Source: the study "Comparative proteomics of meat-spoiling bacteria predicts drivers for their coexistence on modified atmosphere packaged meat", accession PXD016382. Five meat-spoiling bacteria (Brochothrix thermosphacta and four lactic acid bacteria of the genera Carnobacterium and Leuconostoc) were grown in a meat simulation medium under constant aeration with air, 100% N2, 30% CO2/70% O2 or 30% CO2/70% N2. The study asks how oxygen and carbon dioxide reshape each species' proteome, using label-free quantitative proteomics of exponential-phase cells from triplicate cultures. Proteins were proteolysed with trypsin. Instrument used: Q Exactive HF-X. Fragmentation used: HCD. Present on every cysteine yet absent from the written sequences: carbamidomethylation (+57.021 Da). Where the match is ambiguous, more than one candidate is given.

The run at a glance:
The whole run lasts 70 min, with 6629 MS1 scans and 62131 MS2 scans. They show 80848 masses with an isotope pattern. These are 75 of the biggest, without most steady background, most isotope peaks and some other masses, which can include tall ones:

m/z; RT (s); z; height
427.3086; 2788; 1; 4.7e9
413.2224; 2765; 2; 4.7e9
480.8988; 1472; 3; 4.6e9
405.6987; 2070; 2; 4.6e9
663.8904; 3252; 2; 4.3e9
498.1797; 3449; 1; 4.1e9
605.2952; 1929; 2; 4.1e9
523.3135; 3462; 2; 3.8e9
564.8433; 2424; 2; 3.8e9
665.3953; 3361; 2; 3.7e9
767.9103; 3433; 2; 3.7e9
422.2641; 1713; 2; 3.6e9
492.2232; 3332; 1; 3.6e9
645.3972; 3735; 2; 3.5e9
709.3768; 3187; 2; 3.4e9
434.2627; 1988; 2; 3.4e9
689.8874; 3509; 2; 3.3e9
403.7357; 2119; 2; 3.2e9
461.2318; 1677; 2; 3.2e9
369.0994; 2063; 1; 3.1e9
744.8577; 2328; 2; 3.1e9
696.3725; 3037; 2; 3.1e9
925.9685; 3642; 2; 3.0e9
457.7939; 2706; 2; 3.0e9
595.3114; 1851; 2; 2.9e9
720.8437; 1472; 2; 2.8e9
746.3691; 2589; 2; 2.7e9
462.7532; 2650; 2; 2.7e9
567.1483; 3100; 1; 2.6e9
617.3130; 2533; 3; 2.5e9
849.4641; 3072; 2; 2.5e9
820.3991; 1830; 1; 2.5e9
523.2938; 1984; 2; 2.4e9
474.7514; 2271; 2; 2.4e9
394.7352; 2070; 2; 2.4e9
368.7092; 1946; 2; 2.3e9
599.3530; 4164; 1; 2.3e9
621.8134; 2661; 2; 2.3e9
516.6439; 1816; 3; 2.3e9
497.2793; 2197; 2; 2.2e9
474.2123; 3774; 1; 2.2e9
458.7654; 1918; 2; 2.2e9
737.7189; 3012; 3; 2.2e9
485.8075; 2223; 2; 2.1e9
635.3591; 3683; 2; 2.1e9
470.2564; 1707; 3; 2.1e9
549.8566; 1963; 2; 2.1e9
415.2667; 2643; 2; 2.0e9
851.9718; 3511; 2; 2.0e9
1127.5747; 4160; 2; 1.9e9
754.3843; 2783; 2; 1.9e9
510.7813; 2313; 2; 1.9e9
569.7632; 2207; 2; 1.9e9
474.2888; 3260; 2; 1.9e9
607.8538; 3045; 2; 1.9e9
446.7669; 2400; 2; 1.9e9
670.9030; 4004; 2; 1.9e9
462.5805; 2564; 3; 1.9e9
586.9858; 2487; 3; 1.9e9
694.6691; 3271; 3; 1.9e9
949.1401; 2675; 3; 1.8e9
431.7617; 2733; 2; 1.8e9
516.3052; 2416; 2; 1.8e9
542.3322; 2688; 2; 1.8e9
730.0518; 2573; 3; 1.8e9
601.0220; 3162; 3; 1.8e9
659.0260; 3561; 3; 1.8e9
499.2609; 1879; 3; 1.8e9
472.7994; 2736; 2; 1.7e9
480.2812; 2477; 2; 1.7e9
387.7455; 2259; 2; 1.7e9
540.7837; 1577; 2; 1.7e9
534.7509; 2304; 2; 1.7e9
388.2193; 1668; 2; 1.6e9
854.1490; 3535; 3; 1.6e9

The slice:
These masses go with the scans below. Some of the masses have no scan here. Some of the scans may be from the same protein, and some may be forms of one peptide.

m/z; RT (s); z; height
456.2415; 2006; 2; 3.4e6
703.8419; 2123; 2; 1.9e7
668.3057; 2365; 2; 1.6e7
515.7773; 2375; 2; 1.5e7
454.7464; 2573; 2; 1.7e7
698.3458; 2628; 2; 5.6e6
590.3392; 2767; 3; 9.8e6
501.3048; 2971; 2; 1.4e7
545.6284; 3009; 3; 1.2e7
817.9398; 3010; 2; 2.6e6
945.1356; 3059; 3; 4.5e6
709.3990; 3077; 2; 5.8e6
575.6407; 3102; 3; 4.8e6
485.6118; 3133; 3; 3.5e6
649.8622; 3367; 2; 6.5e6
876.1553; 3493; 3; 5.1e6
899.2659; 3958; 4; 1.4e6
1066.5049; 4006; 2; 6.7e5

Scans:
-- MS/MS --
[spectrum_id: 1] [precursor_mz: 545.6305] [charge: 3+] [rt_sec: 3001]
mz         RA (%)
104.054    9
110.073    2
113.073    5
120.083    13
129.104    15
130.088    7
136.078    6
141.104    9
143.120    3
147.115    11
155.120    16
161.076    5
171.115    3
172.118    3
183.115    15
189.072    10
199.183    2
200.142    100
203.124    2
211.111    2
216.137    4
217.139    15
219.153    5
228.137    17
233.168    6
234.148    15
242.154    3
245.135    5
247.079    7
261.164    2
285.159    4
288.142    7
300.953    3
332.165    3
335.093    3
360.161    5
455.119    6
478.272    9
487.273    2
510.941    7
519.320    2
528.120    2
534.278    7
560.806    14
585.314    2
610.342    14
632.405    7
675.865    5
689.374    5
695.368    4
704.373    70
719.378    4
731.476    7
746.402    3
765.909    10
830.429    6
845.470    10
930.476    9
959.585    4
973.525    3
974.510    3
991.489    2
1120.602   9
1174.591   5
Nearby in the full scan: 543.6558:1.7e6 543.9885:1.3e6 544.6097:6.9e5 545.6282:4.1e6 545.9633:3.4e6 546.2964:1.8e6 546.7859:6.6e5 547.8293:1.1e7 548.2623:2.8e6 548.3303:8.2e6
Ions assigned:
147.115,y1
234.148,y2
478.272,y4
689.374,y6
845.470,y7
973.525,y8
487.273,y8++
1120.602,y9
560.806,y9++
610.342,y10++
675.865,y11++
704.373,y12++
228.137,b2
285.159,b3
129.104,y1-H2O
130.088,y1-NH3
216.137,y2-H2O
695.368,y12-H2O++
211.111,b2-NH3
200.142,a2
143.120,int(IG-CO)
161.076,int(GM-CO)
171.115,int(IG)
189.072,int(GM)
288.142,int(GMV)
332.165,int(PFS)
104.054,imm M
120.083,imm F
Candidate: NIGMVFQRPNPFSK
Confidence: confident

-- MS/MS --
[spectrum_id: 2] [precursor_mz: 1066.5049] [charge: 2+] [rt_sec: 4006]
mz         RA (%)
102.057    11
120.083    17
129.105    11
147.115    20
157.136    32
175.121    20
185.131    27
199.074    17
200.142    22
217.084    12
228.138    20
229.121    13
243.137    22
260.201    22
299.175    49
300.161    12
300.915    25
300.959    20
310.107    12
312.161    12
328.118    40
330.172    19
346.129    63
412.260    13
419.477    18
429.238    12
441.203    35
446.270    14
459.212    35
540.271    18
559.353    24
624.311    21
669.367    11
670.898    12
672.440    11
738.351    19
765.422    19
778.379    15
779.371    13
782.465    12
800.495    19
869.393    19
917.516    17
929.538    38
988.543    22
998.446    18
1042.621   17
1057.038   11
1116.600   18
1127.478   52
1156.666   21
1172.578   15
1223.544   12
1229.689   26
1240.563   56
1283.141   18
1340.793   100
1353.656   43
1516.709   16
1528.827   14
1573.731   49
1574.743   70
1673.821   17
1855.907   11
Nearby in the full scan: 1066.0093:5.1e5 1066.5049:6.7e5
Ions assigned:
147.115,y1
624.311,y5
738.351,y6
869.393,y7
998.446,y8
1127.478,y9
1240.563,y10
1353.656,y11
1516.709,y12
1573.731,y13
217.084,b2
346.129,b3
459.212,b4
778.379,b7
129.105,y1-H2O
1223.544,y10-NH3
199.074,b2-H2O
328.118,b3-H2O
441.203,b4-H2O
540.271,b5-H2O
102.057,a1
312.161,int(SEL-H2O)
330.172,int(SEL)
429.238,int(SELV)
120.083,imm F
1574.743,y13 isotope
Candidate: ESELVGYLIEEMNSNFEK as its M+1 isotope
Confidence: probable

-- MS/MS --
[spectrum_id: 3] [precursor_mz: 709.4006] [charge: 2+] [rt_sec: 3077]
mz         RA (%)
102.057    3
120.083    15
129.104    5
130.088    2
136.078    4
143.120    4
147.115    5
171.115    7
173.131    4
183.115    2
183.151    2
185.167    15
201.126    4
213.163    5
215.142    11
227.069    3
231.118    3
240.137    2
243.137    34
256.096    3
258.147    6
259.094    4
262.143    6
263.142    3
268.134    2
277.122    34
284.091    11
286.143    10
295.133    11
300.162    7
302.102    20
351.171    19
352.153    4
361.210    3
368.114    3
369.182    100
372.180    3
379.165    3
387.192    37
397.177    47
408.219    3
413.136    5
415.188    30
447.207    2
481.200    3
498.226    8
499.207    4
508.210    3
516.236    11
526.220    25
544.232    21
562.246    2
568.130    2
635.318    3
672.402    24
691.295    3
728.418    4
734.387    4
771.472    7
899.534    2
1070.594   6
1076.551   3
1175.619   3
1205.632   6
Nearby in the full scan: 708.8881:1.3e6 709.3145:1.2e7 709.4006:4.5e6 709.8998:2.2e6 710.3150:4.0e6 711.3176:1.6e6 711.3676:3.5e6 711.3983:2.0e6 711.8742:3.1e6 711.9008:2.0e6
Ions assigned:
147.115,y1
262.143,y2
361.210,y3
672.402,y6
771.472,y7
899.534,y8
1070.594,y10
201.126,b2
129.104,y1-H2O
130.088,y1-NH3
183.115,b2-H2O
173.131,a2
120.083,imm F
Candidate: LSFGNQVPTLVDK
Confidence: probable

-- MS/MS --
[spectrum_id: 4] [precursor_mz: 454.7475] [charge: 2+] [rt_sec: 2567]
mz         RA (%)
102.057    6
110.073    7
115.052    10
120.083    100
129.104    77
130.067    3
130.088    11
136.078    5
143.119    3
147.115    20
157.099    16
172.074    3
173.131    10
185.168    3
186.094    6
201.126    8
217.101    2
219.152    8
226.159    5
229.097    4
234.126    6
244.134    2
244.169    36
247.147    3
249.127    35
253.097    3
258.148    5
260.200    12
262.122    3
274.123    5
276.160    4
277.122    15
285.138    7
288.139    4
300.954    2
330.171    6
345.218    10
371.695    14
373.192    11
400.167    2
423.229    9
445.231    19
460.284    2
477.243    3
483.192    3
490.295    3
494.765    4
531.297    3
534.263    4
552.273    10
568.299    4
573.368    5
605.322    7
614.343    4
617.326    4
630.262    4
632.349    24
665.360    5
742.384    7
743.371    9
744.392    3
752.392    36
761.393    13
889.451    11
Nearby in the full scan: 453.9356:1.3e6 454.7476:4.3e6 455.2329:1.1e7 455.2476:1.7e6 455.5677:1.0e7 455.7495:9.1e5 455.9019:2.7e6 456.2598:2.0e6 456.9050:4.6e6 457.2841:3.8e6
Ions assigned:
147.115,y1
276.160,y2
423.229,y3
552.273,y4
665.360,y5
752.392,y6
157.099,b2
244.134,b3
130.088,y1-NH3
258.148,y2-H2O
534.263,y4-H2O
129.104,a2
173.131,int(SL-CO)
201.126,int(SL)
249.127,int(EF-CO)
277.122,int(EF)
330.171,int(SLE)
477.243,int(SLEF)
102.057,imm E
120.083,imm F
Candidate: GVSLEFEK
Confidence: confident

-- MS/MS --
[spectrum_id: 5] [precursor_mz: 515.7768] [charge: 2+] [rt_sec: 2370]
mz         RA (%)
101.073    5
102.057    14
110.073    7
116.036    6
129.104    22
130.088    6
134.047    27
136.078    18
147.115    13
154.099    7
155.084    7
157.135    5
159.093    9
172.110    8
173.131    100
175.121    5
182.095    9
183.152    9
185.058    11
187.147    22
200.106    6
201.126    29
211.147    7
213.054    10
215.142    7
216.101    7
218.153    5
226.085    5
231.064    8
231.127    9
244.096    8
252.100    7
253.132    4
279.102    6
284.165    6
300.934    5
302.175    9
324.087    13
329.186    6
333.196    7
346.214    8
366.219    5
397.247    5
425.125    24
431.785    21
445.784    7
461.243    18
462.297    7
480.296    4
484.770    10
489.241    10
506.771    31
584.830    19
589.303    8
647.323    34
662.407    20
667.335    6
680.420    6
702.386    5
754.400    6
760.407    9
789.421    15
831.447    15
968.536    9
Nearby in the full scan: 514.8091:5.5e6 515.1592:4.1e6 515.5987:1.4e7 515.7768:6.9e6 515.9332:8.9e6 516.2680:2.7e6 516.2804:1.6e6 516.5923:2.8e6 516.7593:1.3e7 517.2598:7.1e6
Ions assigned:
147.115,y1
218.153,y2
346.214,y3
461.243,y4
231.127,y4++
647.323,y5
760.407,y6
831.447,y7
200.106,b2
129.104,y1-H2O
130.088,y1-NH3
201.126,y2-NH3
329.186,y3-NH3
182.095,b2-H2O
253.132,b3-H2O
366.219,b4-H2O
667.335,b6-H2O
101.073,a1
172.110,a2
506.771,precursor-H2O++
159.093,imm W
Candidate: QAALWDQAK
Confidence: confident

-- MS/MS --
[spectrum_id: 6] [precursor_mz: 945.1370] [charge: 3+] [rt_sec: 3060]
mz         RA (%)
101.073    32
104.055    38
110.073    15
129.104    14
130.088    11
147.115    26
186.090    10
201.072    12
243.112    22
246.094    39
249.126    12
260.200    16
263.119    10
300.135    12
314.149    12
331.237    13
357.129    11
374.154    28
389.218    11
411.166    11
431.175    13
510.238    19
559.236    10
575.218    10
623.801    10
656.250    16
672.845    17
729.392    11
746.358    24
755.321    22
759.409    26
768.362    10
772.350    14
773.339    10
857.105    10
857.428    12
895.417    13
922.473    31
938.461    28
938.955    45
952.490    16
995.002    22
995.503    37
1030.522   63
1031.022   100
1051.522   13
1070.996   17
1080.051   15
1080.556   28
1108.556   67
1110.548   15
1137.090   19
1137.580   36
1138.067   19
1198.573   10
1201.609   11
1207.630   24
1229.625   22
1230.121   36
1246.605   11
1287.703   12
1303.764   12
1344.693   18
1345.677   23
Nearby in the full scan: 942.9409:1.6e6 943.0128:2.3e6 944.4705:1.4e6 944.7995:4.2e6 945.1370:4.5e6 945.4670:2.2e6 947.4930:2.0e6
Ions assigned:
147.115,y1
260.200,y2
331.237,y3
759.409,y7
922.473,y8
1108.556,y9
1207.630,y10
1344.693,y11
672.845,y11++
729.392,y12++
938.461,y16++
995.002,y17++
1030.522,y18++
1080.051,y19++
1137.090,y20++
1229.625,y22++
246.094,b2
374.154,b3
431.175,b4
559.236,b5
772.350,b7
129.104,y1-H2O
130.088,y1-NH3
357.129,b3-NH3
656.250,b6-NH3
755.321,b7-NH3
186.090,int(QG)
243.112,int(NQ)
300.135,int(NQG)
314.149,int(QGQ)
101.073,imm Q
104.055,imm M
110.073,imm H
938.955,y16++ isotope
995.503,y17++ isotope
1031.022,y18++ isotope
1080.556,y19++ isotope
1230.121,y22++ isotope
Candidate: MNQGQNVALSTDDIHVWYGQNEAIK as its M+2 isotope
Confidence: confident

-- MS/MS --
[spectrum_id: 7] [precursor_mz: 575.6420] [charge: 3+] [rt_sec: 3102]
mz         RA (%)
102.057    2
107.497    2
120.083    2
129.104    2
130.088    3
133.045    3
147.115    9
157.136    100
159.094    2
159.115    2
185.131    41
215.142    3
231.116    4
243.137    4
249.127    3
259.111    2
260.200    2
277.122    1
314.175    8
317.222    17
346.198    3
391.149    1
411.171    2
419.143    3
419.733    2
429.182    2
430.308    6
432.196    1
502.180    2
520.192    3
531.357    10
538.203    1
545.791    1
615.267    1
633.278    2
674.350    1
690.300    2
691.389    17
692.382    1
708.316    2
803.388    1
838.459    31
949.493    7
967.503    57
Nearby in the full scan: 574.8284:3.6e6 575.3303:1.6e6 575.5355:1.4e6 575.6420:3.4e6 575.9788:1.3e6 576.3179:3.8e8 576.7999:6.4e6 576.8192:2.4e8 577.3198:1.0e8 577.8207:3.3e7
Ions assigned:
147.115,y1
130.088,y1-NH3
159.094,imm W
Candidate: LIHDWLESCVINPK as its M+1 isotope
Confidence: unlikely

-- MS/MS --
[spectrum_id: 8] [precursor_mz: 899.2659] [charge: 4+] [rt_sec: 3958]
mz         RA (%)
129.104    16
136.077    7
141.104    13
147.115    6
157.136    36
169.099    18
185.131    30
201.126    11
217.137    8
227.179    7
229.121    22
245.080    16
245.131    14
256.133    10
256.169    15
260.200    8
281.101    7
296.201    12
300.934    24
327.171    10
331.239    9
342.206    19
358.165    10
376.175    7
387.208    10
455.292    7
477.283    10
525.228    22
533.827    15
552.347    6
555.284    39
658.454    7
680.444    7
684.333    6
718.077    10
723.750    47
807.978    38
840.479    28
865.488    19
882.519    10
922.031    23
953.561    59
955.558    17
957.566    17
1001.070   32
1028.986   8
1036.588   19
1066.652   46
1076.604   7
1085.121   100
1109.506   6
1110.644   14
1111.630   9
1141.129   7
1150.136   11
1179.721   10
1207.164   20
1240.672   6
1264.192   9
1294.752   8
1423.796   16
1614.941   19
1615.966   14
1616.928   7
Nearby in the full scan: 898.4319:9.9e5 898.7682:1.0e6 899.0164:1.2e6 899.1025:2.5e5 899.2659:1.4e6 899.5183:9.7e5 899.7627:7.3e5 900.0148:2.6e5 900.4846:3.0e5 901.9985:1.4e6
Ions assigned:
147.115,y1
260.200,y2
331.239,y3
658.454,y6
1614.941,y15
807.978,y15++
865.488,y16++
922.031,y17++
957.566,y18++
1001.070,y19++
1036.588,y20++
1085.121,y21++
723.750,y21+++
1207.164,y23++
185.131,b2
256.169,b3
387.208,b4
840.479,b8
953.561,b9
477.283,b9++
1066.652,b10
533.827,b10++
1179.721,b11
1294.752,b12
1423.796,b13
1111.630,b32+++
129.104,y1-H2O
1076.604,y21-NH3++
1141.129,y22-NH3++
157.136,a2
141.104,int(PA-CO)
169.099,int(PA)
201.126,int(IS)
227.179,int(IL)
229.121,int(DI)
245.080,int(DE)
256.133,int(PAS)
327.171,int(PASA)
342.206,int(DIL)
358.165,int(LDE)
455.292,int(DILL)
552.347,int(PDILL)
555.284,int(PASALD)
Candidate: AIAMKPDILLLDEPASALDPISTSKVEDTLLALK as its M+2 isotope
Confidence: confident

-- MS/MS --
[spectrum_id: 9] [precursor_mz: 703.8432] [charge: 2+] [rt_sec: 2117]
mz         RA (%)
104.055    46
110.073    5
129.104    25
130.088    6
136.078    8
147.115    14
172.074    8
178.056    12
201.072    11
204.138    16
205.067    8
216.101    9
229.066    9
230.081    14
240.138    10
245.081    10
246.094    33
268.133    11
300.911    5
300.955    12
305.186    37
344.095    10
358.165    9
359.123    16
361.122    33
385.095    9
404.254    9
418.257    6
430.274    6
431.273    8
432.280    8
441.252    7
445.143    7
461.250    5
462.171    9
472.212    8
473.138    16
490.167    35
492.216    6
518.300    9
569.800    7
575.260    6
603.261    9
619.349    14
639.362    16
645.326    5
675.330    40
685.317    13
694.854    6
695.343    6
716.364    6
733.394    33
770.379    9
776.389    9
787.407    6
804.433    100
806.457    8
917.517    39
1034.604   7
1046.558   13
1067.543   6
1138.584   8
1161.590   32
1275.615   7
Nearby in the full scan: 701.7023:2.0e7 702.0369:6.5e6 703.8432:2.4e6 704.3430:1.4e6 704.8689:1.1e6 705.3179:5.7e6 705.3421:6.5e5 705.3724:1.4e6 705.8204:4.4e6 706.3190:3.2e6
Ions assigned:
147.115,y1
204.138,y2
305.186,y3
404.254,y4
518.300,y5
619.349,y6
733.394,y7
804.433,y8
917.517,y9
1046.558,y10
1161.590,y11
246.094,b2
361.122,b3
490.167,b4
129.104,y1-H2O
130.088,y1-NH3
716.364,y7-NH3
787.407,y8-NH3
229.066,b2-NH3
344.095,b3-NH3
473.138,b4-NH3
462.171,a4
216.101,int(NT)
230.081,int(ND)
245.081,int(DE)
358.165,int(DEI)
359.123,int(NDE)
472.212,int(NDEI)
104.055,imm M
Candidate: MNDEIANTNVTGK
Confidence: confident

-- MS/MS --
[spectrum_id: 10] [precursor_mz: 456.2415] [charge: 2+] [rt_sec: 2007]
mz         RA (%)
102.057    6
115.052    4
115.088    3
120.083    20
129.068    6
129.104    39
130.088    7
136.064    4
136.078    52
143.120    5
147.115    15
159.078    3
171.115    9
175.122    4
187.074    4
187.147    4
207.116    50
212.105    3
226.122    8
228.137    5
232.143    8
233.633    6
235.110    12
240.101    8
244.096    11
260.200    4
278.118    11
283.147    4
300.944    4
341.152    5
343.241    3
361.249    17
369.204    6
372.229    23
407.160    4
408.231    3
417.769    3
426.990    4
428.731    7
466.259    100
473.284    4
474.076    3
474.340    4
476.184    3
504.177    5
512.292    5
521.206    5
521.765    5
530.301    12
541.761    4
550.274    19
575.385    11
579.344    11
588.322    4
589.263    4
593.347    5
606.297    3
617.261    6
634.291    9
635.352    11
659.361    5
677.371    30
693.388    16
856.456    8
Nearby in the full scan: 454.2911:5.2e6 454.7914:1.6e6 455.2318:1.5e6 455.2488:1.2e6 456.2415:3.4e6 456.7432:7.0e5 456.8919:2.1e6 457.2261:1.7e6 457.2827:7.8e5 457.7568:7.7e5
Ions assigned:
147.115,y1
372.229,y3
530.301,y5
677.371,y6
235.110,b2
129.104,y1-H2O
130.088,y1-NH3
228.137,y4-H2O++
512.292,y5-H2O
659.361,y6-H2O
207.116,a2
120.083,imm F
136.078,imm Y
Candidate: AYFGTPQK
Confidence: probable

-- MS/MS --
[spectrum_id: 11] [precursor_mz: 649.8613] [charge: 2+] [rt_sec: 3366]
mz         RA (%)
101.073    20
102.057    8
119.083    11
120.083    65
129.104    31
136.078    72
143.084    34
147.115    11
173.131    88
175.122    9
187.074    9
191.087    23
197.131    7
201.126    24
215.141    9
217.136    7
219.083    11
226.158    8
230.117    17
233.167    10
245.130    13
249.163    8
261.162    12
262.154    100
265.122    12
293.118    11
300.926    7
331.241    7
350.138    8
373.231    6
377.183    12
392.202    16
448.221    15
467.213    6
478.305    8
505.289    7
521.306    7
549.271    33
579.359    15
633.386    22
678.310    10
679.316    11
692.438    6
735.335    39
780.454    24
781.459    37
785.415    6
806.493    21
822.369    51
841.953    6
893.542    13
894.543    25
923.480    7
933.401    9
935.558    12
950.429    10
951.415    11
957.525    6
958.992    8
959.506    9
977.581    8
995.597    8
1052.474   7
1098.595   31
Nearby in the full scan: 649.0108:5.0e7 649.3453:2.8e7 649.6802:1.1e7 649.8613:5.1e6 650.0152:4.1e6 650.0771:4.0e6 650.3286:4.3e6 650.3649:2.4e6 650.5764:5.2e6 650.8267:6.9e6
Ions assigned:
147.115,y1
331.241,y3
478.305,y4
579.359,y5
692.438,y6
806.493,y7
1098.595,y9
201.126,b2
129.104,y1-H2O
173.131,a2
102.057,imm E
120.083,imm F
136.078,imm Y
Candidate: SIYENITFALK
Confidence: confident
Another precursor seems to contribute: KPFFIFLTQSGETADSR, charge 3, m/z 648.68; its peaks: y1 175.122, b2 226.158, y2 262.154, y3 377.183, y4 448.221, y5 549.271, b5 633.386, y6 678.310, y7 735.335, b6 780.454, y8 822.369, b7 893.542, y9 950.429

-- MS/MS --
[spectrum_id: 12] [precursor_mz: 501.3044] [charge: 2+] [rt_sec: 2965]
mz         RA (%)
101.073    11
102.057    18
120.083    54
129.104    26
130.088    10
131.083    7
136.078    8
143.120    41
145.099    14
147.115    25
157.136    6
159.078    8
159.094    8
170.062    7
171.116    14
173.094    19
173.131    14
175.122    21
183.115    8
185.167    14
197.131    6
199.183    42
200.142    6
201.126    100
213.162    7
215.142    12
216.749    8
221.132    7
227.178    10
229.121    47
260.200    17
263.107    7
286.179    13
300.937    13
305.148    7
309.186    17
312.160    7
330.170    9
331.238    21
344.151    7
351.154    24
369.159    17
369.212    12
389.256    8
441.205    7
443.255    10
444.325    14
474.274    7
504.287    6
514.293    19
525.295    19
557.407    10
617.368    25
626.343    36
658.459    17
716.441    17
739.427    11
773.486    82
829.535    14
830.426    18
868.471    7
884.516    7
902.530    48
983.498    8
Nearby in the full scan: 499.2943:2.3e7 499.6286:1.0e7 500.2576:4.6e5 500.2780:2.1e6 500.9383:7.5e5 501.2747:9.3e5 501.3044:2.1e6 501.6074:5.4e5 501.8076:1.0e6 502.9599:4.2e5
Ions assigned:
147.115,y1
260.200,y2
331.238,y3
444.325,y4
557.407,y5
658.459,y6
773.486,y7
902.530,y8
229.121,b2
344.151,b3
129.104,y1-H2O
130.088,y1-NH3
884.516,y8-H2O
443.255,y8-NH3++
201.126,a2
312.160,int(DTL-H2O)
330.170,int(DTL)
102.057,imm E
Candidate: VEDTLLALK
Confidence: confident
Another precursor seems to contribute: TALVIDTLR, charge 2, m/z 501.31; its peaks: b2 173.094, y1 175.122, b3 286.179, y3 389.256, y4 504.287, y5 617.368, y6 716.441

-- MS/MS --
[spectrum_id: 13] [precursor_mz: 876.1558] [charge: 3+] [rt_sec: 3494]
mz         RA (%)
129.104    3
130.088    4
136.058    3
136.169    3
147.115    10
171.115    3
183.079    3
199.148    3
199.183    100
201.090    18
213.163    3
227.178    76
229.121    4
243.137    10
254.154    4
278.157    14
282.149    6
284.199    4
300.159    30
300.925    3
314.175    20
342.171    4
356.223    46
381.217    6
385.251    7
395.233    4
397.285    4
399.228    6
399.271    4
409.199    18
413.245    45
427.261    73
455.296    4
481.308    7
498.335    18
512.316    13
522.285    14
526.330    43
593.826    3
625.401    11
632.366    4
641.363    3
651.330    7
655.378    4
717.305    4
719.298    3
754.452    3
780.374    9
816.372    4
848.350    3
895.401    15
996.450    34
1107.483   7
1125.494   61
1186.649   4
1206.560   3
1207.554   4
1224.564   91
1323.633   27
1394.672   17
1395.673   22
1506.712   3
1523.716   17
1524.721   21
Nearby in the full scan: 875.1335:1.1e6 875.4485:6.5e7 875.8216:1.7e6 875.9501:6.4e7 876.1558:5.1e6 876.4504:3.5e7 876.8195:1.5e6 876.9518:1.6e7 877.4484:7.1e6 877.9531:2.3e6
Ions assigned: -
Candidate: unassigned

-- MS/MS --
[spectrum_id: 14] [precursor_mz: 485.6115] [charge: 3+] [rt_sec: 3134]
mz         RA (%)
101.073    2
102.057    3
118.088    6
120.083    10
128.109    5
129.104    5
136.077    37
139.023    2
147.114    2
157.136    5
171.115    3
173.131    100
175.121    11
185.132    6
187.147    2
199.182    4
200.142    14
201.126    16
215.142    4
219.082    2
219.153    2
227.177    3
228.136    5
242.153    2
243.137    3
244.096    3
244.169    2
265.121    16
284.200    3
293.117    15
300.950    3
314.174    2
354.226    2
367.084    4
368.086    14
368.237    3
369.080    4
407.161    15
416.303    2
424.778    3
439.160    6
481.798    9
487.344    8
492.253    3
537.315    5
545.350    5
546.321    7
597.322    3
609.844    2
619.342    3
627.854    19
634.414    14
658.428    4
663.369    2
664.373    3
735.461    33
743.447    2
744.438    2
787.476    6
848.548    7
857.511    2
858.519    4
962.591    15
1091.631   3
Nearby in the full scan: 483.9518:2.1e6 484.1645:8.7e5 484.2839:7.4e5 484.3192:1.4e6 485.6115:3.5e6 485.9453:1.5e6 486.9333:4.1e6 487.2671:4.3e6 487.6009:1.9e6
Against scan 11, this peptide measures about 156.10 Da heavier. Recurring here: scan 11's b2. Moved by the same mass: scan 11's y3 to 487.344 (y4 here), y4 to 634.414 (y5 here), y5 to 735.461 (y6 here), y6 to 848.548 (y7 here), y7 to 962.591 (y8 here).
Ions assigned:
175.121,y1
416.303,y3
487.344,y4
634.414,y5
735.461,y6
368.237,y6++
848.548,y7
424.778,y7++
962.591,y8
481.798,y8++
1091.631,y9
546.321,y9++
627.854,y10++
201.126,b2
200.142,y3-NH3++
537.315,y9-H2O++
619.342,y10-NH3++
173.131,a2
157.136,int(AL-CO)
185.132,int(AL)
187.147,int(IT-CO)
215.142,int(IT)
228.136,int(NI)
244.096,int(EN)
265.121,int(YE-CO)
293.117,int(YE)
407.161,int(YEN)
102.057,imm E
120.083,imm F
136.077,imm Y
Candidate: SIYENITFALKR
Confidence: confident

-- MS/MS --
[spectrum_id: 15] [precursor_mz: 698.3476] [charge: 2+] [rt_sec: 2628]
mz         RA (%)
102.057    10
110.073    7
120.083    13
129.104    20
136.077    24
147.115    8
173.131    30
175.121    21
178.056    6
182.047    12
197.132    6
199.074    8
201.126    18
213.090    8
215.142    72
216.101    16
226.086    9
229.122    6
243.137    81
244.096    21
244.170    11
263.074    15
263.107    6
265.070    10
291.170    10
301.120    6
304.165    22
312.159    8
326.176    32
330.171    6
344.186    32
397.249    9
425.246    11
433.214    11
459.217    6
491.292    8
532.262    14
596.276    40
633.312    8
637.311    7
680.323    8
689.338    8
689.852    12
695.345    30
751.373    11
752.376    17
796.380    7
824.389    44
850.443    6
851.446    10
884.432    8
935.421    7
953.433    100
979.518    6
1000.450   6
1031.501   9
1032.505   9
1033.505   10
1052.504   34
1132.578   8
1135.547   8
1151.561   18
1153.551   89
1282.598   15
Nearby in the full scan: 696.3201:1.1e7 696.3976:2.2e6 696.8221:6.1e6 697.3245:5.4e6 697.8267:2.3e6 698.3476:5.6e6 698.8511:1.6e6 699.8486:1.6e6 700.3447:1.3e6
Ions assigned:
175.121,y1
304.165,y2
433.214,y3
596.276,y4
695.345,y5
824.389,y6
953.433,y7
1052.504,y8
1153.551,y9
1282.598,y10
243.137,b2
344.186,b3
935.421,y7-H2O
1135.547,y9-H2O
326.176,b3-H2O
425.246,b4-H2O
215.142,a2
689.338,precursor-H2O++
173.131,int(TV-CO)
201.126,int(TV)
229.122,int(VE)
312.159,int(ETV-H2O)
330.171,int(ETV)
459.217,int(ETVE)
102.057,imm E
136.077,imm Y
Candidate: IETVEEVYEER
Confidence: confident

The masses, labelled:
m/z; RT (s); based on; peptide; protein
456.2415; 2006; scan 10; AYFGTPQK; Siphovirus ReqiPepy6 Gp37-like family protein (A0AAW9JSE6)
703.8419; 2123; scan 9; MNDEIANTNVTGK; pstB
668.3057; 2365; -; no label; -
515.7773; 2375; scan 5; QAALWDQAK; pstB
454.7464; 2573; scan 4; GVSLEFEK; pstB
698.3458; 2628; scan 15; IETVEEVYEER; Siphovirus ReqiPepy6 Gp37-like family protein (A0AAW9JSE6)
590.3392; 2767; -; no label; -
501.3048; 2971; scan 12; VEDTLLALK; pstB
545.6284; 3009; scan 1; NIGMVFQRPNPFSK; pstB
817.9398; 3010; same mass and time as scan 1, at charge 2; NIGMVFQRPNPFSK; pstB
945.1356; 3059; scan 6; MNQGQNVALSTDDIHVWYGQNEAIK as its M+2 isotope; pstB
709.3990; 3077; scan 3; LSFGNQVPTLVDK; Siphovirus ReqiPepy6 Gp37-like family protein (A0AAW9JSE6)
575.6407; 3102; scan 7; LIHDWLESCVINPK as its M+1 isotope (only a guess); Siphovirus ReqiPepy6 Gp37-like family protein (A0AAW9JSE6), if the peptide is right
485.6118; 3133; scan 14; SIYENITFALKR; pstB
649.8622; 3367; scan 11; SIYENITFALK; pstB
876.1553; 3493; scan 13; no label; -
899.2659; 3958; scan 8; AIAMKPDILLLDEPASALDPISTSKVEDTLLALK as its M+2 isotope; pstB
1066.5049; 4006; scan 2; ESELVGYLIEEMNSNFEK as its M+1 isotope; Siphovirus ReqiPepy6 Gp37-like family protein (A0AAW9JSE6)

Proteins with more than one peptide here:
- Scans 1, 4, 5, 6, 8, 9, 11, 12 and 14: 9 peptides of Phosphate ABC transporter ATP-binding protein PstB (pstB, A0AAW9K3H2). These scans cover residues 1-33, 57-69, 90-115, 134-142 and 165-198 of its 255 residues.
- Scans 2, 3, 10 and 15: 4 peptides of Siphovirus ReqiPepy6 Gp37-like family protein (RAK27_06025, A0AAW9JSE6). These scans cover residues 62-79, 105-112, 333-343 and 349-361 of its 367 residues. Scan 7 may belong here too.